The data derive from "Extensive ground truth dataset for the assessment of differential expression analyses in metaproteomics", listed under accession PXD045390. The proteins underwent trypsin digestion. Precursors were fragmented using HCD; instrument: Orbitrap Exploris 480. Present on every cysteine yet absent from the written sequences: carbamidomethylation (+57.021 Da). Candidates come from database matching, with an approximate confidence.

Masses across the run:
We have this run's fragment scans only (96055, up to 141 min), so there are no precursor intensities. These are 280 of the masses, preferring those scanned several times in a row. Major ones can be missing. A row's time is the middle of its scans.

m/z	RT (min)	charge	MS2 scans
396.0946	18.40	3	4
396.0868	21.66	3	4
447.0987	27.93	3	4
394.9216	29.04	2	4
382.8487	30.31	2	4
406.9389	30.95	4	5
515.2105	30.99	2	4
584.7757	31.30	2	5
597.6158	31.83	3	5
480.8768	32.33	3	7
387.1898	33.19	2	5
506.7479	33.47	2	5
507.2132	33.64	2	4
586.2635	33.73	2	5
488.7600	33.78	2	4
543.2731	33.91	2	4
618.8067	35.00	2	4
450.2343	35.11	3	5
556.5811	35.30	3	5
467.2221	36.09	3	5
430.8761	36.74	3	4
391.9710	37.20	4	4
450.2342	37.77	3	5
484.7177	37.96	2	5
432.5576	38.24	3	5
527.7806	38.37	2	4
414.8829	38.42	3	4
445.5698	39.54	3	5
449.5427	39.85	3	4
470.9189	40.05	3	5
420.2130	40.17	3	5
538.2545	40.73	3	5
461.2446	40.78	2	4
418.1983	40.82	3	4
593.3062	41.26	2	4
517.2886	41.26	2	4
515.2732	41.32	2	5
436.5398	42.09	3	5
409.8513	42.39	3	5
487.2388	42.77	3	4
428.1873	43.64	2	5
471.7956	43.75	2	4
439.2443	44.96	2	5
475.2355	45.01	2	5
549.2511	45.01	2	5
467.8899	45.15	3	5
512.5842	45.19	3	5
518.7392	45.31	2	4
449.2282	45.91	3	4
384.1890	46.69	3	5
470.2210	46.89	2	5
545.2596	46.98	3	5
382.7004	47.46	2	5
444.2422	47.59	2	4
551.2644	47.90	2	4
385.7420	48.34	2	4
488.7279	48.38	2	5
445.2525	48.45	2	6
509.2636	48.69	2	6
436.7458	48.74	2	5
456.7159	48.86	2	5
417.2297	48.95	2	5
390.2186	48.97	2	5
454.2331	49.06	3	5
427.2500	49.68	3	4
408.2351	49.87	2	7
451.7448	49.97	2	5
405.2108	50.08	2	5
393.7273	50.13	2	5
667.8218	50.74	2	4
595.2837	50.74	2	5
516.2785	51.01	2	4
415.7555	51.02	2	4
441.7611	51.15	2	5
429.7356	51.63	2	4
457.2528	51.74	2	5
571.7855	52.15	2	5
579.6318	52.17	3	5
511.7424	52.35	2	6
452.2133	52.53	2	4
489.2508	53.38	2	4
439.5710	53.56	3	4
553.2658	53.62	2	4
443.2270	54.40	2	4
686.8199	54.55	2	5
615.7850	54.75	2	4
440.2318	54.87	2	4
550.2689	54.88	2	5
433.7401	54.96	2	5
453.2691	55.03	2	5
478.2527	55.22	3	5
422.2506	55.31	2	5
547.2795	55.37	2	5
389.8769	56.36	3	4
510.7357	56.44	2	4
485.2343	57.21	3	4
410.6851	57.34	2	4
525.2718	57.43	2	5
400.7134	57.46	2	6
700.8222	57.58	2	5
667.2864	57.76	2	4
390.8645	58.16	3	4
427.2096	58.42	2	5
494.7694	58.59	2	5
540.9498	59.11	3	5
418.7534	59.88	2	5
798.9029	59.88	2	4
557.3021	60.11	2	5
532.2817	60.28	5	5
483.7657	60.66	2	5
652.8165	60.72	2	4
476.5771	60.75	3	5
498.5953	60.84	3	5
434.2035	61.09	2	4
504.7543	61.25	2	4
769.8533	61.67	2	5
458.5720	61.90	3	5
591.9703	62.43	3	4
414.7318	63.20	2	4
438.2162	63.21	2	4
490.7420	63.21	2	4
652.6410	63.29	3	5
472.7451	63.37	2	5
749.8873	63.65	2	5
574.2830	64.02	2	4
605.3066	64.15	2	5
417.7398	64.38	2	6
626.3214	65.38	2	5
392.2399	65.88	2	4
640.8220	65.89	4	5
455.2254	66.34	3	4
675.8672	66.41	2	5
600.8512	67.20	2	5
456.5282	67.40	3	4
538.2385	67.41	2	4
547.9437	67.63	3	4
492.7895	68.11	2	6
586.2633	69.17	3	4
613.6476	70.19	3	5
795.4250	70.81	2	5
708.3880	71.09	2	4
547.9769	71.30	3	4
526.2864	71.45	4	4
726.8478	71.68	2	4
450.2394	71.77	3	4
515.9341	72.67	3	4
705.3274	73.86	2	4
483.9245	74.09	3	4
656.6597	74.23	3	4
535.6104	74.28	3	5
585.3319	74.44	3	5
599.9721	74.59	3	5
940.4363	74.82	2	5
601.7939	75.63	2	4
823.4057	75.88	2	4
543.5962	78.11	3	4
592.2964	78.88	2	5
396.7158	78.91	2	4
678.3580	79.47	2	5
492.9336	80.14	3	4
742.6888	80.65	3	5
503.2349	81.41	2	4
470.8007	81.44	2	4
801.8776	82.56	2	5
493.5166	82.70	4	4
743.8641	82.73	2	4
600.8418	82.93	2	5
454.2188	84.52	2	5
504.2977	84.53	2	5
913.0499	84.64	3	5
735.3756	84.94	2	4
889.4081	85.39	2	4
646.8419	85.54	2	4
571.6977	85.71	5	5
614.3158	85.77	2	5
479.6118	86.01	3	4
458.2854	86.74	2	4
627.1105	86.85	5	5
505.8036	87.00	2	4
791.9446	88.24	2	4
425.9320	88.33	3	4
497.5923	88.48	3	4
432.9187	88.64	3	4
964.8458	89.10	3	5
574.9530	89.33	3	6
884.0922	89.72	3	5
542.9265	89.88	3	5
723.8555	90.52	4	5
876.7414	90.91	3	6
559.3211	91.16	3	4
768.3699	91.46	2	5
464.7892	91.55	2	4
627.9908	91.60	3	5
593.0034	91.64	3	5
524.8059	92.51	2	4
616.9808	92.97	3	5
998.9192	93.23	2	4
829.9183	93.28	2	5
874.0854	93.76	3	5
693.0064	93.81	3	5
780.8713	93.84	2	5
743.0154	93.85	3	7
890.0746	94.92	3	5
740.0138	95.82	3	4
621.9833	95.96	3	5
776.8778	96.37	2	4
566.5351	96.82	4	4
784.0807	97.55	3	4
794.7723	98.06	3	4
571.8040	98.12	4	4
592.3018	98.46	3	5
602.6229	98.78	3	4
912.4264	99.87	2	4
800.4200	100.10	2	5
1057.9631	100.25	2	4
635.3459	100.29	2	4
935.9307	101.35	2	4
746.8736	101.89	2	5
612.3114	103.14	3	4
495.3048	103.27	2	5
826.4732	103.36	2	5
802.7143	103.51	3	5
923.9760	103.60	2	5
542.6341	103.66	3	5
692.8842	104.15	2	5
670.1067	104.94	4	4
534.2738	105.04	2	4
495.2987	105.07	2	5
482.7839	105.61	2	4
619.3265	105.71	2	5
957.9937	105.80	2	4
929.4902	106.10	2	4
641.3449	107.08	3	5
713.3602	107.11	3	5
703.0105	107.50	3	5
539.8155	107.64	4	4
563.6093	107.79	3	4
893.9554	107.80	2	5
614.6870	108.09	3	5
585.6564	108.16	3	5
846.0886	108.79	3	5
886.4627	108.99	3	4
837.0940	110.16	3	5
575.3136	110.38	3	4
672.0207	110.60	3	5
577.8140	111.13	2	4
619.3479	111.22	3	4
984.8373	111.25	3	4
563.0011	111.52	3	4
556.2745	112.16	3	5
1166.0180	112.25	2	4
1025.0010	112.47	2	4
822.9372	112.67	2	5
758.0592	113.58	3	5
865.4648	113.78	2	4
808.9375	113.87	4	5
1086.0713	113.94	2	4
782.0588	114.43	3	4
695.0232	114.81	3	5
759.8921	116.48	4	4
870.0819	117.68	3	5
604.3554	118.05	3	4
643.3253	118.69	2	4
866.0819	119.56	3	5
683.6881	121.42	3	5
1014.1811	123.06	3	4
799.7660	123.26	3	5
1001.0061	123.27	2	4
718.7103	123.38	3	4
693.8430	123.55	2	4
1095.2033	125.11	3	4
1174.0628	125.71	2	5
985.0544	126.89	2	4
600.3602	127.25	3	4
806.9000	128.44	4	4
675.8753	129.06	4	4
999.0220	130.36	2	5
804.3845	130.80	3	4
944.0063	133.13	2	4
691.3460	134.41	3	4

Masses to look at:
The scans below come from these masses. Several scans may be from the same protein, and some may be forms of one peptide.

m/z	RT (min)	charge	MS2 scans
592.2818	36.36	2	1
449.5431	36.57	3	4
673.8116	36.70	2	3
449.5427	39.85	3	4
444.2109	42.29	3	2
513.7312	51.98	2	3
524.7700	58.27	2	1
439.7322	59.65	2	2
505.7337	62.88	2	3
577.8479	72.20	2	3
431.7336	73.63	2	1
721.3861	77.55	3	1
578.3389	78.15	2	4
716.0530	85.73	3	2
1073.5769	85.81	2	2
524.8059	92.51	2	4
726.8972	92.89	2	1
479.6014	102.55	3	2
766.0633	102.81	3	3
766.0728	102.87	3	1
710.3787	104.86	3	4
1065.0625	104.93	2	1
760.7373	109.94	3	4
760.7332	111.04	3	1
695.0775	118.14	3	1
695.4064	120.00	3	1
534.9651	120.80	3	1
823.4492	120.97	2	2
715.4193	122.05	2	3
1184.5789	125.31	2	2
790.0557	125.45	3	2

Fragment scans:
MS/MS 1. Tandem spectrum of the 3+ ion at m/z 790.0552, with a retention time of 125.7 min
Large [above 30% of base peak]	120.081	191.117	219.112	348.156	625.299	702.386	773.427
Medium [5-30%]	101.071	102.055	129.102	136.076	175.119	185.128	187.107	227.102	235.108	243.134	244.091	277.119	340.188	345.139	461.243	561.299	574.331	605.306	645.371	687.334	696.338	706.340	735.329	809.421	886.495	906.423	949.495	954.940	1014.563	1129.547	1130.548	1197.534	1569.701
Top candidate: DGATYNINADTFAGAIAGALNATR
Certainty: 90%
From: Acetylglutamate kinase (argB, Q1MM66, Rhizobium johnstonii)
Identified fragments: 120.081 is imm. F; 136.076 is imm. Y; 175.119 is y1; 185.128 is int. AI; 191.117 is int. FA-CO; 219.112 is int. FA; 244.091 is b3; 345.139 is b4; 461.243 is y4; 574.331 is y5; 645.371 is y6; 702.386 is y7; 735.329 is b7; 773.427 is y8; 886.495 is y9; 1014.563 is y11

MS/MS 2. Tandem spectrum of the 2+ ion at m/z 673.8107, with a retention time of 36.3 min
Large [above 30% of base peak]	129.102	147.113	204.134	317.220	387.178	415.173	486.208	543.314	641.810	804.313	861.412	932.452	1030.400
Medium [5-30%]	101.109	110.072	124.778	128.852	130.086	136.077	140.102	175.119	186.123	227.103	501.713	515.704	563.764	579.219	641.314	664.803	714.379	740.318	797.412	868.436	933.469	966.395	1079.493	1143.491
Top candidate: YGGHAM(+15.99)GNPELGK
Certainty: 99%
From: Acetylglutamate kinase (argB, Q1MM66, Rhizobium johnstonii)
Identified fragments: 101.109 is imm. K; 110.072 is imm. H; 129.102 is y1-H2O; 130.086 is y1-NH3; 136.077 is imm. Y; 147.113 is y1; 186.123 is y2-H2O; 204.134 is y2; 227.103 is int. PE; 317.220 is y3; 387.178 is a4; 415.173 is b4; 486.208 is b5; 515.704 is b10^2; 543.314 is y5; 563.764 is y11^2; 641.810 is precursor-CH4SO^2; 664.803 is precursor-H2O^2; 714.379 is y7; 797.412 is y8-CH4SO; 804.313 is b8; 861.412 is y8; 932.452 is y9; 1030.400 is b10; 1079.493 is b11-CH4SO; 1143.491 is b11

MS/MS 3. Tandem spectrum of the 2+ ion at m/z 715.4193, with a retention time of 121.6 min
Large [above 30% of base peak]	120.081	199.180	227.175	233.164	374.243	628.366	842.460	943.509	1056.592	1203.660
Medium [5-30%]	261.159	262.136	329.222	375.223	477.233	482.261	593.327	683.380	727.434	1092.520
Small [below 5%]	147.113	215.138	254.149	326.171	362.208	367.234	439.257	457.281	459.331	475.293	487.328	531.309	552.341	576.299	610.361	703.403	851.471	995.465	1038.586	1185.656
Top candidate: LLFLTDVPGVLDK
Certainty: 99%
From: Acetylglutamate kinase (argB, Q1MM66, Rhizobium johnstonii)
Identified fragments: 120.081 is imm. F; 147.113 is y1; 199.180 is a2; 215.138 is int. LT; 227.175 is b2; 233.164 is int. LF-CO; 254.149 is int. VPG; 261.159 is int. LF; 262.136 is y2; 362.208 is int. FLT; 367.234 is int. PGVL; 374.243 is b3; 375.223 is y3; 459.331 is a4; 475.293 is int. LFLT; 477.233 is int. FLTD; 482.261 is int. PGVLD; 487.328 is b4; 531.309 is y5; 593.327 is y11-H2O^2; 610.361 is y6-H2O; 628.366 is y6; 703.403 is b6; 727.434 is y7; 842.460 is y8; 943.509 is y9; 1038.586 is y10-H2O; 1056.592 is y10; 1185.656 is y11-H2O; 1203.660 is y11
Likely co-fragmented peptide: PIDILMPALSPTMEEGTLSK (3+), giving 326.171 is b3; 439.257 is b4; 552.341 is b5; 683.380 is b6; 851.471 is b8; 995.465 is y9; 1092.520 is y10

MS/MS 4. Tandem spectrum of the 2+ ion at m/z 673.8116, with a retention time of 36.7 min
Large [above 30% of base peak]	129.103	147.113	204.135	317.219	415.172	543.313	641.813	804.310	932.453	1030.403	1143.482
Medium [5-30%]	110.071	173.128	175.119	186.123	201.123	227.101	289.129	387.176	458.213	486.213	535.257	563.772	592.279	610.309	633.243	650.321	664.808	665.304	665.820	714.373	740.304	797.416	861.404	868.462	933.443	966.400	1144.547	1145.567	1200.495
The same precursor as scan 2 and at about the same time. The peaks in common include scan 2's y1, y2, y3, y5, y7, y8, y9 and y11^2.
Top candidate: YGGHAM(+15.99)GNPELGK
Certainty: 99%
From: Acetylglutamate kinase (argB, Q1MM66, Rhizobium johnstonii)
Identified fragments: 110.071 is imm. H; 129.103 is y1-H2O; 147.113 is y1; 186.123 is y2-H2O; 204.135 is y2; 227.101 is int. PE; 317.219 is y3; 387.176 is a4; 415.172 is b4; 458.213 is y9-NH3^2; 486.213 is b5; 535.257 is y10^2; 543.313 is y5; 563.772 is y11^2; 592.279 is y12^2; 633.243 is b6; 641.813 is precursor-CH4SO^2; 664.808 is precursor-H2O^2; 665.304 is precursor-NH3^2; 714.373 is y7; 797.416 is y8-CH4SO; 804.310 is b8; 861.404 is y8; 932.453 is y9; 966.400 is b10-CH4SO; 1030.403 is b10; 1143.482 is b11; 1200.495 is b12

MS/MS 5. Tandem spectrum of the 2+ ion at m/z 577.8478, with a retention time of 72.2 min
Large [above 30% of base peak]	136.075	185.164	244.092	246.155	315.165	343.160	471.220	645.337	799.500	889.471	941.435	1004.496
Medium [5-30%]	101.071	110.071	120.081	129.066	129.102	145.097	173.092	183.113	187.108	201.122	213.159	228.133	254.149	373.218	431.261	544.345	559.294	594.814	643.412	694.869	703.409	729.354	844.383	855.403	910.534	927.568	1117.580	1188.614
Top candidate: AGVQGVVILNGK
Certainty: 99%
From: Acetylglutamate kinase (argB, Q1MM66, Rhizobium johnstonii)
Identified fragments: 101.071 is a2; 129.066 is b2; 129.102 is y1-H2O; 187.108 is y2-NH3; 228.133 is b3; 431.261 is y4; 544.345 is y5; 643.412 is y6; 799.500 is y8; 910.534 is y9-NH3; 927.568 is y9

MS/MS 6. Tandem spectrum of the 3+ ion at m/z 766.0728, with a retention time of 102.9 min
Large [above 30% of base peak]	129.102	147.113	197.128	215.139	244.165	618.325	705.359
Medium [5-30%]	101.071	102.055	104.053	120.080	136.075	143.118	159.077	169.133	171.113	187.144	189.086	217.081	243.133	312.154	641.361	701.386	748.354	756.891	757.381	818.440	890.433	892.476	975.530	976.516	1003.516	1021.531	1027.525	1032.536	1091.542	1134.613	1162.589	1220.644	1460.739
Top candidate: ELSVAEAHALIADGTISGGM(+15.99)IPK
Certainty: 90%
From: Acetylglutamate kinase (argB, Q1MM66, Rhizobium johnstonii)
Identified fragments: 102.055 is a1; 104.053 is imm. M; 129.102 is y1-H2O; 143.118 is int. VA-CO; 147.113 is y1; 159.077 is int. GT; 171.113 is int. VA; 215.139 is a2; 243.133 is b2; 244.165 is y2; 312.154 is b3-H2O; 618.325 is y6; 641.361 is y7-CH4SO; 705.359 is y7; 818.440 is y8; 890.433 is b9-H2O; 976.516 is y10; 1003.516 is b10-H2O; 1021.531 is b10; 1027.525 is y21^2; 1091.542 is y11; 1134.613 is b11; 1162.589 is y12; 1460.739 is b15-H2O

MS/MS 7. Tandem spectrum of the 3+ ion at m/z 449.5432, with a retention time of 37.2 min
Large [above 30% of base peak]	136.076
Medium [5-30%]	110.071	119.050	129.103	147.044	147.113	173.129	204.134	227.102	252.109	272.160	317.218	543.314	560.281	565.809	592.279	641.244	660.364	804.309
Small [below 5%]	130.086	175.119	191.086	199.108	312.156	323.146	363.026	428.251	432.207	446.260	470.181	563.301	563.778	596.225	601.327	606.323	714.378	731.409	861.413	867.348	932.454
The same neutral mass as scan 4, in a different charge state. Recurring here: that scan's y1, y2, y3, y5, y7, y8, y9 and y12^2.
Top candidate: YGGHAM(+15.99)GNPELGK
Certainty: 99%
From: Acetylglutamate kinase (argB, Q1MM66, Rhizobium johnstonii)
Identified fragments: 110.071 is imm. H; 129.103 is y1-H2O; 130.086 is y1-NH3; 136.076 is imm. Y; 147.113 is y1; 199.108 is int. PE-CO; 204.134 is y2; 227.102 is int. PE; 252.109 is int. GGH; 272.160 is y5^2; 317.218 is y3; 323.146 is int. GGHA; 428.251 is y4-H2O; 446.260 is y4; 543.314 is y5; 560.281 is y12-CH4SO^2; 592.279 is y12^2; 714.378 is y7; 804.309 is b8; 861.413 is y8; 932.454 is y9

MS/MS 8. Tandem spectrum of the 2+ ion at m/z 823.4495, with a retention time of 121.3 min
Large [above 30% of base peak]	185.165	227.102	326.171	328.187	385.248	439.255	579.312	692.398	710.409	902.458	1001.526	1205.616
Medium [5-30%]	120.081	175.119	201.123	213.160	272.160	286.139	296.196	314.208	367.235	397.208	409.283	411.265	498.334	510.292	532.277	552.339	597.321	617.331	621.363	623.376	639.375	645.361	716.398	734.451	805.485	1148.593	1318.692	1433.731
Top candidate: VLDLGFVGEVVEVDR
Certainty: 90%
From: Acetylglutamate kinase (argB, Q1MM66, Rhizobium johnstonii)
Identified fragments: 120.081 is imm. F; 175.119 is y1; 185.165 is a2; 213.160 is b2; 286.139 is int. DLG; 328.187 is b3; 617.331 is y5; 645.361 is b6; 716.398 is y6; 902.458 is y8; 1001.526 is y9; 1148.593 is y10; 1205.616 is y11; 1318.692 is y12; 1433.731 is y13

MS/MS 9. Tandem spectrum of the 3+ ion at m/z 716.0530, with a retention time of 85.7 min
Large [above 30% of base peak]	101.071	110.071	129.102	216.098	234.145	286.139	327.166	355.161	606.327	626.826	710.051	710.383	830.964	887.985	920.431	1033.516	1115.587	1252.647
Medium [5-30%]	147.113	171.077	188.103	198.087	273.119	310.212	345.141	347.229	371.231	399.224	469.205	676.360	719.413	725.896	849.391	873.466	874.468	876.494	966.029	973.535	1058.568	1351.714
Top candidate: QSGVNPIVVHGGGPQIGAMLSK
Certainty: 99%
From: Acetylglutamate kinase (argB, Q1MM66, Rhizobium johnstonii)
Identified fragments: 101.071 is a1; 110.071 is imm. H; 129.102 is y1-H2O; 147.113 is y1; 188.103 is a2; 198.087 is b2-H2O; 216.098 is b2; 234.145 is y2; 273.119 is b3; 310.212 is int. PIV; 347.229 is y3; 355.161 is b4-NH3; 469.205 is b5-NH3; 606.327 is y6; 626.826 is y13^2; 676.360 is y14^2; 710.051 is precursor-H2O^3; 710.383 is precursor-NH3^3; 719.413 is y7; 725.896 is y15^2; 830.964 is y17^2; 876.494 is b9-H2O; 887.985 is y18^2; 966.029 is y20^2; 1058.568 is y11; 1115.587 is y12; 1252.647 is y13; 1351.714 is y14
Likely co-fragmented peptide: VADIIAETSEIDR (2+), giving 286.139 is b3; 399.224 is b4; 849.391 is y7; 920.431 is y8; 1033.516 is y9

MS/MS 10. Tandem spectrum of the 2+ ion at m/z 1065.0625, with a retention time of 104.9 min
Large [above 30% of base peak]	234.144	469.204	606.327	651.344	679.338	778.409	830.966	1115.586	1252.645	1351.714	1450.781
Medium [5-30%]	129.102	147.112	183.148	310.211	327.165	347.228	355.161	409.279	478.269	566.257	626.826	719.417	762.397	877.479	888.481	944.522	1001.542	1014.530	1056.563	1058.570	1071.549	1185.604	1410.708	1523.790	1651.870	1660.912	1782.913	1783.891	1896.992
Compared with scan 9, the neutral mass is about 17.03 Da lighter. Recurring here: scan 9's y6, y7, y11, y12, y13, y13^2, y14 and y17^2.
Top candidate: (-17.03)-QSGVNPIVVHGGGPQIGAMLSK
Certainty: 99%
From: Acetylglutamate kinase (argB, Q1MM66, Rhizobium johnstonii)
Identified fragments: 129.102 is y1-H2O; 147.112 is y1; 234.144 is y2; 310.211 is int. PIV; 327.165 is a4; 347.228 is y3; 355.161 is b4; 409.279 is int. PIVV; 469.204 is b5; 478.269 is y4; 566.257 is b6; 606.327 is y6; 626.826 is y13^2; 651.344 is a7; 679.338 is b7; 719.417 is y7; 762.397 is b16^2; 778.409 is b8; 830.966 is y17^2; 877.479 is b9; 944.522 is y9; 1001.542 is y10; 1014.530 is b10; 1058.570 is y11; 1071.549 is b11; 1115.586 is y12; 1185.604 is b13; 1252.645 is y13; 1351.714 is y14; 1410.708 is b15; 1450.781 is y15; 1523.790 is b16; 1660.912 is y17

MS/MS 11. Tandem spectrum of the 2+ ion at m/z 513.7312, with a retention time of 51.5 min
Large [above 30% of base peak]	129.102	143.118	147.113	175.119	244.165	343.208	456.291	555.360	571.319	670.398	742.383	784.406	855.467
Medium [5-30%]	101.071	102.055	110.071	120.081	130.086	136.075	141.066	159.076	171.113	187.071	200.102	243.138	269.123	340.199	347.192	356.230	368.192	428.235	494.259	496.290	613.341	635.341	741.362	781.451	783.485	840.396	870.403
Top candidate: DGNM(+15.99)VFAEK
Certainty: 90%
From: Acetylglutamate kinase (argB, Q1MM66, Rhizobium johnstonii)
Identified fragments: 102.055 is imm. E; 120.081 is imm. F; 129.102 is y1-H2O; 130.086 is y1-NH3; 147.113 is y1; 347.192 is y3; 494.259 is y4
Likely co-fragmented peptide: GRNPSTGAEVDIPAR (3+), giving 175.119 is y1; 343.208 is y3; 456.291 is y4; 571.319 is y5; 741.362 is b8; 870.403 is b9

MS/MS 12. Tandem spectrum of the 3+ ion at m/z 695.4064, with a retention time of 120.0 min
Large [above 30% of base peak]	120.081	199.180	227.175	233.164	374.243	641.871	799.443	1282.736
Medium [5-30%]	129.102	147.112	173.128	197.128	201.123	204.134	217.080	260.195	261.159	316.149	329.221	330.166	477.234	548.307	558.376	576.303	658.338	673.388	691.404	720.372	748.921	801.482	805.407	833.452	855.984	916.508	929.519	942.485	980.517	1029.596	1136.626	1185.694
Top candidate: LLFLTDVPGVLDKN(+0.98)GQLIK
Certainty: 45%
Runners-up: LLFLTDVPGVLDKN(+0.98)GQLLK (confidence 45%)
I/L variants: identical fragment masses.
From: Acetylglutamate kinase (argB, Q1MM66, Rhizobium johnstonii)
Identified fragments, assuming the first: 120.081 is imm. F; 129.102 is y1-H2O; 147.112 is y1; 197.128 is int. VP; 199.180 is a2; 217.080 is int. TD; 227.175 is b2; 233.164 is int. LF-CO; 260.195 is y2; 261.159 is int. LF; 316.149 is int. TDV; 330.166 is int. LTD; 374.243 is b3; 477.234 is int. FLTD; 641.871 is y12^2; 673.388 is y6; 691.404 is y13^2; 748.921 is y14^2; 799.443 is y15^2; 801.482 is y7; 855.984 is y16^2; 916.508 is y8; 929.519 is y17^2; 1029.596 is y9; 1282.736 is y12

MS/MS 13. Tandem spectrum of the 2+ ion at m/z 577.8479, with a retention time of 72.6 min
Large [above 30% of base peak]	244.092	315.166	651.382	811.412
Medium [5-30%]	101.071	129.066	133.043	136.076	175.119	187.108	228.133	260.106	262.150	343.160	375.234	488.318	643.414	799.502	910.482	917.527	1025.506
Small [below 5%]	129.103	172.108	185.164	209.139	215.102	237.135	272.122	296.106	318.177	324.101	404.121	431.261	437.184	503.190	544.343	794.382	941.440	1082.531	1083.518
The same precursor as scan 5 and at about the same time. Shared peaks include scan 5's b2, b3, y4, y5, y6 and y8.
Top candidate: AGVQGVVILNGK
Certainty: 90%
From: Acetylglutamate kinase (argB, Q1MM66, Rhizobium johnstonii)
Identified fragments: 101.071 is a2; 129.066 is b2; 129.103 is y1-H2O; 187.108 is y2-NH3; 228.133 is b3; 318.177 is y3; 431.261 is y4; 544.343 is y5; 643.414 is y6; 799.502 is y8
Likely co-fragmented peptide: AGDVCYILSR (2+), giving 175.119 is y1; 244.092 is b3; 262.150 is y2; 343.160 is b4; 375.234 is y3; 488.318 is y4; 503.190 is b5; 651.382 is y5; 811.412 is y6; 910.482 is y7; 1025.506 is y8; 1082.531 is y9

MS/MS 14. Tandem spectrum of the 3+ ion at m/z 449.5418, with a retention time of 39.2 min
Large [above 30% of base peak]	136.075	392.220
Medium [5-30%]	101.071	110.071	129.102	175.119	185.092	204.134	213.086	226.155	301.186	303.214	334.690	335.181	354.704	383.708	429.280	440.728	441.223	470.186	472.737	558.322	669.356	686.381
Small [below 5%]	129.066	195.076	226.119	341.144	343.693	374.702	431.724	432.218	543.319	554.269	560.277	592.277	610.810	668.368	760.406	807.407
The same precursor as scan 7, but 2 min later. The peaks in common include that scan's y2, y5 and y12^2.
Top candidate: YGGHAM(+15.99)GNPELGK
Certainty: 90%
From: Acetylglutamate kinase (argB, Q1MM66, Rhizobium johnstonii)
Identified fragments: 110.071 is imm. H; 129.102 is y1-H2O; 136.075 is imm. Y; 204.134 is y2; 543.319 is y5; 560.277 is y12-CH4SO^2; 592.277 is y12^2

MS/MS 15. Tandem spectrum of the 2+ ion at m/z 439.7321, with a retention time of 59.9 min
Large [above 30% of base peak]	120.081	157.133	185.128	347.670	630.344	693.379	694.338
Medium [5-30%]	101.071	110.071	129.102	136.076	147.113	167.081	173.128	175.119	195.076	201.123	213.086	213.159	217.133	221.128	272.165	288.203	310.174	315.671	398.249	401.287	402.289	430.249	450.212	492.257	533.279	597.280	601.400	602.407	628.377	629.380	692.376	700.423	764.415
Top candidate: ALPFM(+15.99)QR
Certainty: 65%
Runners-up: none of these (confidence 35%)
From: Acetylglutamate kinase (argB, Q1MM66, Rhizobium johnstonii), if the peptide is right
Identified fragments: 101.071 is imm. Q; 120.081 is imm. F; 157.133 is a2; 175.119 is y1; 185.128 is b2; 315.671 is y5-CH4SO^2; 347.670 is y5^2; 450.212 is y3; 533.279 is y4-CH4SO; 597.280 is y4; 694.338 is y5

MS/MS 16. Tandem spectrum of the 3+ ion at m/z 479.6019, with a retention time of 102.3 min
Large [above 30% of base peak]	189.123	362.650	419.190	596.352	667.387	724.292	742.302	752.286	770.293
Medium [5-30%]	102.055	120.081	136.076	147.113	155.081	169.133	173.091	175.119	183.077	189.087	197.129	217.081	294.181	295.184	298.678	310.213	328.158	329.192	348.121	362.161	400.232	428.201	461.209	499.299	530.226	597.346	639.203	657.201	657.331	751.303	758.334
Top candidate: SEMIPVIAPVAPGR
Certainty: 99%
From: Acetylglutamate kinase (argB, Q1MM66, Rhizobium johnstonii)
Identified fragments: 102.055 is imm. E; 175.119 is y1; 189.087 is a2; 217.081 is b2; 298.678 is y6^2; 310.213 is int. IPV; 329.192 is y3; 348.121 is b3; 400.232 is y4; 461.209 is b4; 499.299 is y5; 596.352 is y6; 657.331 is b6; 667.387 is y7

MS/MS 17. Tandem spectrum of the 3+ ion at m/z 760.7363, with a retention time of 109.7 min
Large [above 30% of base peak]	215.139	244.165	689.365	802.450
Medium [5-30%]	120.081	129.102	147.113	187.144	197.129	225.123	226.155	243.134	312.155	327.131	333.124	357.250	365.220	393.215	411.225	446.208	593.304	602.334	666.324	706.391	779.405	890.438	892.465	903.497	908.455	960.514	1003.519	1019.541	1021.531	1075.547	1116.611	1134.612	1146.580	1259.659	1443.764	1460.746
Relative to scan 6, the neutral mass is about 16.01 Da lighter. Shared peaks include scan 6's b2, b10, b11, y1 and y2. Moved by the same mass, divided by the ion's charge: that scan's y7 to 689.365, y10 to 960.514, y11 to 1075.547, y12 to 1146.580, y21^2 to 1019.541.
Top candidate: ELSVAEAHALIADGTISGGMIPK
Certainty: 99%
From: Acetylglutamate kinase (argB, Q1MM66, Rhizobium johnstonii)
Identified fragments: 129.102 is y1-H2O; 147.113 is y1; 215.139 is a2; 225.123 is b2-H2O; 226.155 is y2-H2O; 243.134 is b2; 244.165 is y2; 312.155 is b3-H2O; 333.124 is int. SGGM; 357.250 is y3; 393.215 is y8-NH3^2; 411.225 is b4-H2O; 602.334 is y6; 689.365 is y7; 802.450 is y8; 890.438 is b9-H2O; 903.497 is y9; 908.455 is b9; 960.514 is y10; 1003.519 is b10-H2O; 1019.541 is y21^2; 1021.531 is b10; 1075.547 is y11; 1116.611 is b11-H2O; 1134.612 is b11; 1146.580 is y12; 1259.659 is y13; 1460.746 is b15-H2O

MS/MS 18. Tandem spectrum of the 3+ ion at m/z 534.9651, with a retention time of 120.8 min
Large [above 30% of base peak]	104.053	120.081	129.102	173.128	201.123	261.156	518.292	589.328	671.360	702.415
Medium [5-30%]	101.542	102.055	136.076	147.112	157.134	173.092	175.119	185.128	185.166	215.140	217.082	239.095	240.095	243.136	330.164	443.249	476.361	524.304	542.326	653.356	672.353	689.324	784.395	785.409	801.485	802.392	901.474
Top candidate: TVEIVEMVLAGSINK
Certainty: 99%
From: Acetylglutamate kinase (argB, Q1MM66, Rhizobium johnstonii)
Identified fragments: 102.055 is imm. E; 104.053 is imm. M; 129.102 is y1-H2O; 147.112 is y1; 157.134 is int. LA-CO; 173.128 is a2; 185.128 is int. LA; 201.123 is b2; 215.140 is int. EI-CO; 243.136 is int. EI; 261.156 is y2; 330.164 is b3; 443.249 is b4; 518.292 is y5; 524.304 is b5-H2O; 542.326 is b5; 589.328 is y6; 653.356 is b6-H2O; 671.360 is b6; 702.415 is y7; 784.395 is b7-H2O; 801.485 is y8; 802.392 is b7; 901.474 is b8

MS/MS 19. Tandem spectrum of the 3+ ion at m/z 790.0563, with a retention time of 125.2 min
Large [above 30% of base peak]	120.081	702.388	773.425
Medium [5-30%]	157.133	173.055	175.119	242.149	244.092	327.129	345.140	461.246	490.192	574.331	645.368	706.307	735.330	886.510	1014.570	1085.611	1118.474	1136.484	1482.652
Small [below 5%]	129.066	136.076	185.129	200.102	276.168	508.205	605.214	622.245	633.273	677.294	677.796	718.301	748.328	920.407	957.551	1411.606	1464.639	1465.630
The same precursor as scan 1 and at about the same time. Shared peaks include that scan's y1, y4, y5, y6, y7, y8, y9 and y11.
Top candidate: DGATYNINADTFAGAIAGALNATR
Certainty: 99%
From: Acetylglutamate kinase (argB, Q1MM66, Rhizobium johnstonii)
Identified fragments: 120.081 is imm. F; 129.066 is int. GA; 136.076 is imm. Y; 157.133 is int. AI-CO; 173.055 is b2; 175.119 is y1; 185.129 is int. AI; 200.102 is int. AGA; 242.149 is int. GAI; 244.092 is b3; 276.168 is y2; 327.129 is b4-H2O; 345.140 is b4; 461.246 is y4; 490.192 is b5-H2O; 508.205 is b5; 574.331 is y5; 605.214 is b6-NH3; 622.245 is b6; 645.368 is y6; 702.388 is y7; 718.301 is b7-NH3; 735.330 is b7; 773.425 is y8; 886.510 is y9; 920.407 is b9; 957.551 is y10; 1014.570 is y11; 1085.611 is y12; 1118.474 is b11-H2O; 1136.484 is b11; 1411.606 is b14; 1464.639 is b15-H2O; 1465.630 is b15-NH3; 1482.652 is b15

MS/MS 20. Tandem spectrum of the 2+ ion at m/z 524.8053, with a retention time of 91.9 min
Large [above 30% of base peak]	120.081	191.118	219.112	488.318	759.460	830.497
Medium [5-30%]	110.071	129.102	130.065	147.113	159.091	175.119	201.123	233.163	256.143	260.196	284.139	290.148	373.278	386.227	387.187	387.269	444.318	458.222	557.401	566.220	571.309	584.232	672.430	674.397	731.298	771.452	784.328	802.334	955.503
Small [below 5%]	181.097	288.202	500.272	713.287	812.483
Top candidate: AFASDIALLK
Certainty: 99%
From: Acetylglutamate kinase (argB, Q1MM66, Rhizobium johnstonii)
Identified fragments: 120.081 is imm. F; 129.102 is y1-H2O; 147.113 is y1; 191.118 is a2; 219.112 is b2; 260.196 is y2; 290.148 is b3; 373.278 is y3; 387.187 is int. ASDI; 444.318 is y4; 557.401 is y5; 672.430 is y6; 759.460 is y7; 812.483 is y8-H2O; 830.497 is y8

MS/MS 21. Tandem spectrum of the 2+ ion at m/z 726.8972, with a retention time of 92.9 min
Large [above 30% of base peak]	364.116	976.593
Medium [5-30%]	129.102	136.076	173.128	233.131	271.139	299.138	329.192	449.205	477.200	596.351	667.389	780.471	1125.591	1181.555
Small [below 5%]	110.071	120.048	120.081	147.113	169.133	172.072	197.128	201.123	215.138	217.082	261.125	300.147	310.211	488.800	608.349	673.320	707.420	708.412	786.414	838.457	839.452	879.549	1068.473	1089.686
Relative to scan 16, this peptide measures about 16.00 Da heavier. The peaks in common include scan 16's b2, y3, y6 and y7. Moved by the same mass: scan 16's b3 to 364.116, b4 to 477.200, b6 to 673.320.
Top candidate: SEM(+15.99)IPVIAPVAPGR
Certainty: 99%
From: Acetylglutamate kinase (argB, Q1MM66, Rhizobium johnstonii)
Identified fragments: 169.133 is int. PV-CO; 197.128 is int. PV; 217.082 is b2; 233.131 is int. M(+15.99)I-CO; 261.125 is int. M(+15.99)I; 310.211 is int. IPV; 329.192 is y3; 364.116 is b3; 449.205 is a4; 477.200 is b4; 488.800 is y10^2; 596.351 is y6; 667.389 is y7; 673.320 is b6; 780.471 is y8; 786.414 is b7; 879.549 is y9; 976.593 is y10; 1089.686 is y11

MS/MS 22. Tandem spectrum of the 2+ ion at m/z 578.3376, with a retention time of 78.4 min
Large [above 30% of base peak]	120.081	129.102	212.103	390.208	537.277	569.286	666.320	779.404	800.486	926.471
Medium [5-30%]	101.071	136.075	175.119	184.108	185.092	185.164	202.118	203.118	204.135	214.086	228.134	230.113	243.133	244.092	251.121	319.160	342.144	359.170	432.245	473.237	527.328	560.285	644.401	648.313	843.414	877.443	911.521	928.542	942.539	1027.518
Against scan 13, the neutral mass is about 0.98 Da heavier. The peaks in common include that scan's b3. Shifted by that mass: that scan's y3 to 319.160, y4 to 432.245, y6 to 644.401, y8 to 800.486.
Top candidate: AGVQGVVILN(+0.98)GK
Certainty: 99%
From: Acetylglutamate kinase (argB, Q1MM66, Rhizobium johnstonii)
Identified fragments: 101.071 is a2; 129.102 is y1-H2O; 204.135 is y2; 228.134 is b3; 319.160 is y3; 432.245 is y4; 644.401 is y6; 800.486 is y8; 911.521 is y9-NH3; 928.542 is y9

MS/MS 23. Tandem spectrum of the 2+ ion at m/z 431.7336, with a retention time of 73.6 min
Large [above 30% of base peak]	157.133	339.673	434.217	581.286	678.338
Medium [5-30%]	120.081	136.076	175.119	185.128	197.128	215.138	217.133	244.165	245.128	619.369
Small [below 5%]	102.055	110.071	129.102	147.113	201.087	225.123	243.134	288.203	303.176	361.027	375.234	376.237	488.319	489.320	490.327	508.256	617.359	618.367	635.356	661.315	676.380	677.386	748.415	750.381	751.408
Top candidate: ALPFMQR
Certainty: 85%
Runners-up: none of these (confidence 15%)
From: Acetylglutamate kinase (argB, Q1MM66, Rhizobium johnstonii)
Identified fragments: 120.081 is imm. F; 157.133 is a2; 175.119 is y1; 185.128 is b2; 217.133 is int. PF-CO; 245.128 is int. PF; 303.176 is y2; 339.673 is y5^2; 434.217 is y3; 581.286 is y4; 661.315 is y5-NH3; 678.338 is y5

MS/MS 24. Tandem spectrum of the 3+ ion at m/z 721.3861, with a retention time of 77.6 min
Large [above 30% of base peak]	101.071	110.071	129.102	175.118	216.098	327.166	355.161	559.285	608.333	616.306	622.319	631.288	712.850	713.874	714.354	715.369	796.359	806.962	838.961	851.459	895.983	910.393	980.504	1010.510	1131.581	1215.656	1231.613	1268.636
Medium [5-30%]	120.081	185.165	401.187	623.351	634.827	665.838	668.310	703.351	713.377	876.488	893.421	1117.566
Relative to scan 9, this peptide measures about 16.00 Da heavier. The peaks in common include scan 9's b2. Moved by the same mass, divided by the ion's charge: scan 9's y6 to 622.319, y12 to 1131.581, y13 to 1268.636, y13^2 to 634.827, y17^2 to 838.961.
Top candidate: QSGVNPIVVHGGGPQIGAM(+15.99)LSK
Certainty: 90%
From: Acetylglutamate kinase (argB, Q1MM66, Rhizobium johnstonii)
Identified fragments: 101.071 is a1; 110.071 is imm. H; 129.102 is y1-H2O; 216.098 is b2; 355.161 is b4-NH3; 622.319 is y6; 634.827 is y13^2; 806.962 is y17-CH4SO^2; 838.961 is y17^2; 876.488 is b9-H2O; 895.983 is y18^2; 1131.581 is y12; 1268.636 is y13

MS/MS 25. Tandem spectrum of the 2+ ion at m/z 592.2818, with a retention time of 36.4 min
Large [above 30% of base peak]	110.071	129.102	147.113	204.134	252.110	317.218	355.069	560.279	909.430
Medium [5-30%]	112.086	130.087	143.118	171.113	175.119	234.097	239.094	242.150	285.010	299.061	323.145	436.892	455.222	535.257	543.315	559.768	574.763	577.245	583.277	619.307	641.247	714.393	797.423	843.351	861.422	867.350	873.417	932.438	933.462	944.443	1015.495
Compared with scan 2, the neutral mass is about 163.06 Da lighter. Recurring here: scan 2's y1, y2, y3, y5 and y8. Shifted by that mass: scan 2's b4 to 252.110 (b3 here), b5 to 323.145 (b4 here), b8 to 641.247 (b7 here), b10 to 867.350 (b9 here).
Top candidate: GGHAM(+15.99)GNPELGK
Certainty: 99%
From: Acetylglutamate kinase (argB, Q1MM66, Rhizobium johnstonii)
Identified fragments: 110.071 is imm. H; 129.102 is y1-H2O; 130.087 is y1-NH3; 143.118 is int. LG-CO; 147.113 is y1; 171.113 is int. LG; 204.134 is y2; 234.097 is b3-H2O; 252.110 is b3; 317.218 is y3; 323.145 is b4; 535.257 is y10^2; 543.315 is y5; 560.279 is precursor-CH4SO^2; 577.245 is b7-CH4SO; 583.277 is precursor-H2O^2; 641.247 is b7; 861.422 is y8; 867.350 is b9

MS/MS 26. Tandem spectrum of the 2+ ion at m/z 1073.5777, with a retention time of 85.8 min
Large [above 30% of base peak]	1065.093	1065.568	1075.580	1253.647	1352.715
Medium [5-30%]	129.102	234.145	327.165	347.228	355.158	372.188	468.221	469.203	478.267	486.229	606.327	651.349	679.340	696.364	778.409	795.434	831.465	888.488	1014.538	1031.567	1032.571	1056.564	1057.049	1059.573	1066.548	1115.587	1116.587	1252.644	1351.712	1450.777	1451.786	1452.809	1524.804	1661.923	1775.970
The same neutral mass as scan 9, at another charge and at about the same time. The peaks in common include scan 9's y2, y3, y6, y12, y13 and y14.
Top candidate: QSGVNPIVVHGGGPQIGAMLSK
Certainty: 90%
From: Acetylglutamate kinase (argB, Q1MM66, Rhizobium johnstonii)
Identified fragments: 129.102 is y1-H2O; 234.145 is y2; 347.228 is y3; 355.158 is b4-NH3; 372.188 is b4; 468.221 is b5-H2O; 469.203 is b5-NH3; 478.267 is y4; 486.229 is b5; 606.327 is y6; 679.340 is b7-NH3; 696.364 is b7; 778.409 is b8-NH3; 795.434 is b8; 1014.538 is b10-NH3; 1031.567 is b10; 1032.571 is b10 isotope; 1115.587 is y12; 1116.587 is y12 isotope; 1252.644 is y13; 1253.647 is y13 isotope; 1351.712 is y14; 1450.777 is y15

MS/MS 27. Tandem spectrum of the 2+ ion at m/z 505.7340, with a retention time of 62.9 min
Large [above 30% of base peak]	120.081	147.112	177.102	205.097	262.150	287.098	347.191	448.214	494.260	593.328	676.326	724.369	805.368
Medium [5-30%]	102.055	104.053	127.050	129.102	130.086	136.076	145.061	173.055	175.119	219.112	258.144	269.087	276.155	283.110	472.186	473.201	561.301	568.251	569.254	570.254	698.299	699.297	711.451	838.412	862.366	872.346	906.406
Relative to scan 11, the neutral mass is about 15.99 Da lighter. The peaks in common include that scan's y1, y3 and y4.
Top candidate: DGNMVFAEK
Certainty: 99%
From: Acetylglutamate kinase (argB, Q1MM66, Rhizobium johnstonii)
Identified fragments: 102.055 is imm. E; 104.053 is imm. M; 120.081 is imm. F; 129.102 is y1-H2O; 130.086 is y1-NH3; 145.061 is a2; 147.112 is y1; 173.055 is b2; 219.112 is int. FA; 258.144 is y2-H2O; 269.087 is b3-H2O; 276.155 is y2; 287.098 is b3; 347.191 is y3; 494.260 is y4; 593.328 is y5; 724.369 is y6; 838.412 is y7

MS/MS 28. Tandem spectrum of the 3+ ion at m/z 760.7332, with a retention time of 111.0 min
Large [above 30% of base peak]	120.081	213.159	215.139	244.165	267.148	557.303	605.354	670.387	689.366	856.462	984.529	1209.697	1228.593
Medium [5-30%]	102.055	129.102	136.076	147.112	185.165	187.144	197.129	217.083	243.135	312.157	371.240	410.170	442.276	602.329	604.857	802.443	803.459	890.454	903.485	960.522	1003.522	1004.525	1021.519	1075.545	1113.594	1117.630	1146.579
Same precursor as scan 17. The peaks in common include scan 17's y2, y6, y7, y8, y9, y10, y11 and y12.
Top candidate: ELSVAEAHALIADGTISGGMIPK
Certainty: 99%
From: Acetylglutamate kinase (argB, Q1MM66, Rhizobium johnstonii)
Identified fragments: 102.055 is a1; 129.102 is y1-H2O; 147.112 is y1; 215.139 is a2; 243.135 is b2; 244.165 is y2; 312.157 is b3-H2O; 602.329 is y6; 689.366 is y7; 802.443 is y8; 890.454 is b9-H2O; 903.485 is y9; 960.522 is y10; 1003.522 is b10-H2O; 1021.519 is b10; 1075.545 is y11; 1146.579 is y12

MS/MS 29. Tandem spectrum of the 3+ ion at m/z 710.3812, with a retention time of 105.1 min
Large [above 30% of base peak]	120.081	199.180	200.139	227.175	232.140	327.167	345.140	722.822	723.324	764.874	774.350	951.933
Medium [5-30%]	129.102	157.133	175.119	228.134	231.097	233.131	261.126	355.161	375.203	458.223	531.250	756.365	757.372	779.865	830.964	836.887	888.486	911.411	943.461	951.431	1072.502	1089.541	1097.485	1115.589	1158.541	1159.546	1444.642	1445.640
Same neutral mass as scan 10, at another charge and at about the same time. Recurring here: that scan's b4, y12 and y17^2.
Top candidate: (-17.03)-QSGVNPIVVHGGGPQIGAMLSK
Certainty: 60%
Runners-up: none of these (confidence 40%)
From: Acetylglutamate kinase (argB, Q1MM66, Rhizobium johnstonii), if the peptide is right
Identified fragments: 129.102 is y1-H2O; 327.167 is a4; 355.161 is b4; 830.964 is y17^2; 1115.589 is y12
Likely co-fragmented peptide: LITQNLPSYWHGWSPDGR (3+), giving 175.119 is y1; 227.175 is b2; 232.140 is y2; 531.250 is y5; 774.350 is y7; 911.411 is y8; 1097.485 is y9; 1444.642 is y12

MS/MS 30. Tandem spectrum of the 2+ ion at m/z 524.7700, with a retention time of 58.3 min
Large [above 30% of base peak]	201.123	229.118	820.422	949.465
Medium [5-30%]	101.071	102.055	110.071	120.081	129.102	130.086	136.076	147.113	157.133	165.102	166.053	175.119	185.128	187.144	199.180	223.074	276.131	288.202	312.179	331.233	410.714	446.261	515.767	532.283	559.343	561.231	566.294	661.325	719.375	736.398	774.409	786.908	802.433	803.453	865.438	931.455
Top candidate: VETCIDAIK
Certainty: 99%
From: Acetylglutamate kinase (argB, Q1MM66, Rhizobium johnstonii)
Identified fragments: 102.055 is imm. E; 129.102 is y1-H2O; 130.086 is y1-NH3; 147.113 is y1; 157.133 is int. AI-CO; 185.128 is int. AI; 201.123 is a2; 229.118 is b2; 331.233 is y3; 410.714 is y7^2; 446.261 is y4; 515.767 is precursor-H2O^2; 559.343 is y5; 719.375 is y6; 820.422 is y7; 931.455 is y8-H2O; 949.465 is y8

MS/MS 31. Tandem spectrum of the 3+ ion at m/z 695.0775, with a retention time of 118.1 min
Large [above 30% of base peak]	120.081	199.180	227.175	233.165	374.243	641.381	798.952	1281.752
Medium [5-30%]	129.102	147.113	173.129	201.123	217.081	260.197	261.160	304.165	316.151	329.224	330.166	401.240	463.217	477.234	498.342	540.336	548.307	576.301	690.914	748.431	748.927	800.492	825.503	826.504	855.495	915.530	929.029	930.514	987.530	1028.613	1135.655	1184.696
Top candidate: LLFLTDVPGVLDKNGQLIK
Certainty: 50%
Runners-up: LLFLTDVPGVLDKNGQLLK (confidence 50%)
I/L variants: identical fragment masses.
From: Acetylglutamate kinase (argB, Q1MM66, Rhizobium johnstonii)
Identified fragments, assuming the first: 120.081 is imm. F; 129.102 is y1-H2O; 147.113 is y1; 199.180 is a2; 217.081 is int. TD; 227.175 is b2; 233.165 is int. LF-CO; 260.197 is y2; 261.160 is int. LF; 316.151 is int. TDV; 330.166 is int. LTD; 374.243 is b3; 477.234 is int. FLTD; 641.381 is y12^2; 690.914 is y13^2; 748.431 is y14^2; 748.927 is y14^2 isotope; 798.952 is y15^2; 800.492 is y7; 855.495 is y16^2; 915.530 is y8; 929.029 is y17^2; 1028.613 is y9; 1184.696 is y11; 1281.752 is y12

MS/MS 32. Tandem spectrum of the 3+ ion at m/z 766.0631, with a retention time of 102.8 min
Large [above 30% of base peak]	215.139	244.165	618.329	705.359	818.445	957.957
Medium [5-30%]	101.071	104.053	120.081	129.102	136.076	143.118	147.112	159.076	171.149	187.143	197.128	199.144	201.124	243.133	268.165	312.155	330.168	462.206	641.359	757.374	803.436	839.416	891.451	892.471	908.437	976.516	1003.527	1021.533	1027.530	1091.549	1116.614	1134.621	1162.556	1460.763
The same precursor as scan 6 and at about the same time. Recurring here: that scan's y1, y2, y6, y7, y8, y10, y11 and y21^2.
Top candidate: ELSVAEAHALIADGTISGGM(+15.99)IPK
Certainty: 99%
From: Acetylglutamate kinase (argB, Q1MM66, Rhizobium johnstonii)
Identified fragments: 104.053 is imm. M; 129.102 is y1-H2O; 147.112 is y1; 159.076 is int. GT; 201.124 is int. LS; 215.139 is a2; 243.133 is b2; 244.165 is y2; 312.155 is b3-H2O; 330.168 is b3; 618.329 is y6; 641.359 is y7-CH4SO; 705.359 is y7; 818.445 is y8; 908.437 is b9; 976.516 is y10; 1003.527 is b10-H2O; 1021.533 is b10; 1027.530 is y21^2; 1091.549 is y11; 1116.614 is b11-H2O; 1134.621 is b11; 1162.556 is y12; 1460.763 is b15-H2O

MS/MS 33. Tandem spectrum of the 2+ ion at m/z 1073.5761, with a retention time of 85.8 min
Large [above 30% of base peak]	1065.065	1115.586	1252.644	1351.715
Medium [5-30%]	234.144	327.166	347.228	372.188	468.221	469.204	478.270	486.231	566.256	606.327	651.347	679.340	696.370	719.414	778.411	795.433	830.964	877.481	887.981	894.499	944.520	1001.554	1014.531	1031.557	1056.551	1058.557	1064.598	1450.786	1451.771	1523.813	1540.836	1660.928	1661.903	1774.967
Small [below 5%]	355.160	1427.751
Same neutral mass as scan 9, at another charge and at about the same time. The peaks in common include that scan's y6, y7, y11, y12, y13, y14, y17^2 and y18^2.
Top candidate: QSGVNPIVVHGGGPQIGAMLSK
Certainty: 99%
From: Acetylglutamate kinase (argB, Q1MM66, Rhizobium johnstonii)
Identified fragments: 234.144 is y2; 347.228 is y3; 355.160 is b4-NH3; 372.188 is b4; 468.221 is b5-H2O; 469.204 is b5-NH3; 478.270 is y4; 486.231 is b5; 566.256 is b6-NH3; 606.327 is y6; 679.340 is b7-NH3; 696.370 is b7; 719.414 is y7; 778.411 is b8-NH3; 795.433 is b8; 830.964 is y17^2; 877.481 is b9-NH3; 887.981 is y18^2; 894.499 is b9; 944.520 is y9; 1001.554 is y10; 1014.531 is b10-NH3; 1031.557 is b10; 1058.557 is y11; 1065.065 is precursor-NH3^2; 1115.586 is y12; 1252.644 is y13; 1351.715 is y14; 1427.751 is b15; 1450.786 is y15; 1523.813 is b16-NH3; 1540.836 is b16; 1660.928 is y17; 1774.967 is y18

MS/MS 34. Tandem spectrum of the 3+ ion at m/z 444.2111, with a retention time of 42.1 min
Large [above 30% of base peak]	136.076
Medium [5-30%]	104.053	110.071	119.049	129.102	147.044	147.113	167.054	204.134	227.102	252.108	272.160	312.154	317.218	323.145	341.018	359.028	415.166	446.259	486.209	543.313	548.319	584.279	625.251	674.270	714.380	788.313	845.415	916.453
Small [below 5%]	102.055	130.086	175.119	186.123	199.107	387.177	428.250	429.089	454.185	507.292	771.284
Compared with scan 14, this peptide measures about 15.99 Da lighter. Recurring here: scan 14's y2 and y5. Shifted by that mass, divided by the ion's charge: that scan's y12^2 to 584.279.
Top candidate: YGGHAMGNPELGK
Certainty: 99%
From: Acetylglutamate kinase (argB, Q1MM66, Rhizobium johnstonii)
Identified fragments: 102.055 is imm. E; 104.053 is imm. M; 110.071 is imm. H; 129.102 is y1-H2O; 130.086 is y1-NH3; 136.076 is imm. Y; 147.113 is y1; 186.123 is y2-H2O; 199.107 is int. PE-CO; 204.134 is y2; 227.102 is int. PE; 252.108 is int. GGH; 272.160 is y5^2; 317.218 is y3; 323.145 is int. GGHA; 428.250 is y4-H2O; 446.259 is y4; 486.209 is b5; 543.313 is y5; 584.279 is y12^2; 674.270 is b7; 714.380 is y7; 771.284 is b8-NH3; 788.313 is b8; 845.415 is y8; 916.453 is y9

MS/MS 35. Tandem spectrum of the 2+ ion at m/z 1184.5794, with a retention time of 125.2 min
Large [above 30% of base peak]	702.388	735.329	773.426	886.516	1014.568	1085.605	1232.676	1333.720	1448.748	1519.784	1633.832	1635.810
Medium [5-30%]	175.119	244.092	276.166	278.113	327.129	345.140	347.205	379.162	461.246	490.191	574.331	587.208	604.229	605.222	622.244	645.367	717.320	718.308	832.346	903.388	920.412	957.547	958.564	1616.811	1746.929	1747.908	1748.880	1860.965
Same neutral mass as scan 1, at another charge and at about the same time. The peaks in common include scan 1's y1, y4, y5, y6, y7, y8, y9 and y11.
Top candidate: DGATYNINADTFAGAIAGALNATR
Certainty: 99%
From: Acetylglutamate kinase (argB, Q1MM66, Rhizobium johnstonii)
Identified fragments: 175.119 is y1; 244.092 is b3; 276.166 is y2; 278.113 is int. YN; 327.129 is b4-H2O; 345.140 is b4; 347.205 is y3; 379.162 is int. TYN; 461.246 is y4; 490.191 is b5-H2O; 574.331 is y5; 604.229 is b6-H2O; 605.222 is b6-NH3; 622.244 is b6; 645.367 is y6; 702.388 is y7; 717.320 is b7-H2O; 718.308 is b7-NH3; 735.329 is b7; 773.426 is y8; 832.346 is b8-NH3; 886.516 is y9; 903.388 is b9-NH3; 920.412 is b9; 957.547 is y10; 1014.568 is y11; 1085.605 is y12; 1232.676 is y13; 1333.720 is y14; 1448.748 is y15; 1519.784 is y16; 1616.811 is y17-NH3; 1633.832 is y17; 1746.929 is y18; 1860.965 is y19

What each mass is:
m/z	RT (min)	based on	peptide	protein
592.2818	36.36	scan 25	GGHAM(+15.99)GNPELGK	argB
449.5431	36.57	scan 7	YGGHAM(+15.99)GNPELGK	argB
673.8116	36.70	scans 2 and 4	YGGHAM(+15.99)GNPELGK	argB
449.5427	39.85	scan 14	YGGHAM(+15.99)GNPELGK	argB
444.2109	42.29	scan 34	YGGHAMGNPELGK	argB
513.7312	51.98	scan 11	DGNM(+15.99)VFAEK	argB
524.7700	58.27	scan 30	VETCIDAIK	argB
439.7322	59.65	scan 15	ALPFM(+15.99)QR (uncertain)	argB, if the peptide is right
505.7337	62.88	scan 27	DGNMVFAEK	argB
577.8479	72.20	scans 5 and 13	AGVQGVVILNGK	argB
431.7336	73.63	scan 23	ALPFMQR	argB
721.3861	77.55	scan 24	QSGVNPIVVHGGGPQIGAM(+15.99)LSK	argB
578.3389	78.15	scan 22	AGVQGVVILN(+0.98)GK	argB
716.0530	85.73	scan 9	QSGVNPIVVHGGGPQIGAMLSK	argB
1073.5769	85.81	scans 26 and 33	QSGVNPIVVHGGGPQIGAMLSK	argB
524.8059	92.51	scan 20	AFASDIALLK	argB
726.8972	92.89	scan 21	SEM(+15.99)IPVIAPVAPGR	argB
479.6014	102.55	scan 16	SEMIPVIAPVAPGR	argB
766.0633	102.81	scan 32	ELSVAEAHALIADGTISGGM(+15.99)IPK	argB
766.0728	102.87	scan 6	ELSVAEAHALIADGTISGGM(+15.99)IPK	argB
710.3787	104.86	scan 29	(-17.03)-QSGVNPIVVHGGGPQIGAMLSK (uncertain)	argB, if the peptide is right
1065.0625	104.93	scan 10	(-17.03)-QSGVNPIVVHGGGPQIGAMLSK	argB
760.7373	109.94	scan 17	ELSVAEAHALIADGTISGGMIPK	argB
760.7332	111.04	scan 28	ELSVAEAHALIADGTISGGMIPK	argB
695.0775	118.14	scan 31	LLFLTDVPGVLDKNGQLIK (I or L uncertain)	argB
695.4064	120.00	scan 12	LLFLTDVPGVLDKN(+0.98)GQLIK (I or L uncertain)	argB
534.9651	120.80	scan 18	TVEIVEMVLAGSINK	argB
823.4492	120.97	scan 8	VLDLGFVGEVVEVDR	argB
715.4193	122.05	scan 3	LLFLTDVPGVLDK	argB
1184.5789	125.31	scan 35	DGATYNINADTFAGAIAGALNATR	argB
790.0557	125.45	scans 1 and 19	DGATYNINADTFAGAIAGALNATR	argB

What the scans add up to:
- Scans 1, 2, 3, 4, 5, 6, 7, 8, 9, 10, 11, 12, 13, 14, 16, 17, 18, 19, 20, 21, 22, 23, 24, 25, 26, 27, 28, 30, 31, 32, 33, 34 and 35: 15 peptides of Acetylglutamate kinase (argB, Q1MM66, Rhizobium johnstonii). These scans cover residues 16-22, 32-76, 94-108, 128-136, 151-165 and 174-274 of its 295 residues. Scans 15 and 29 may belong here too.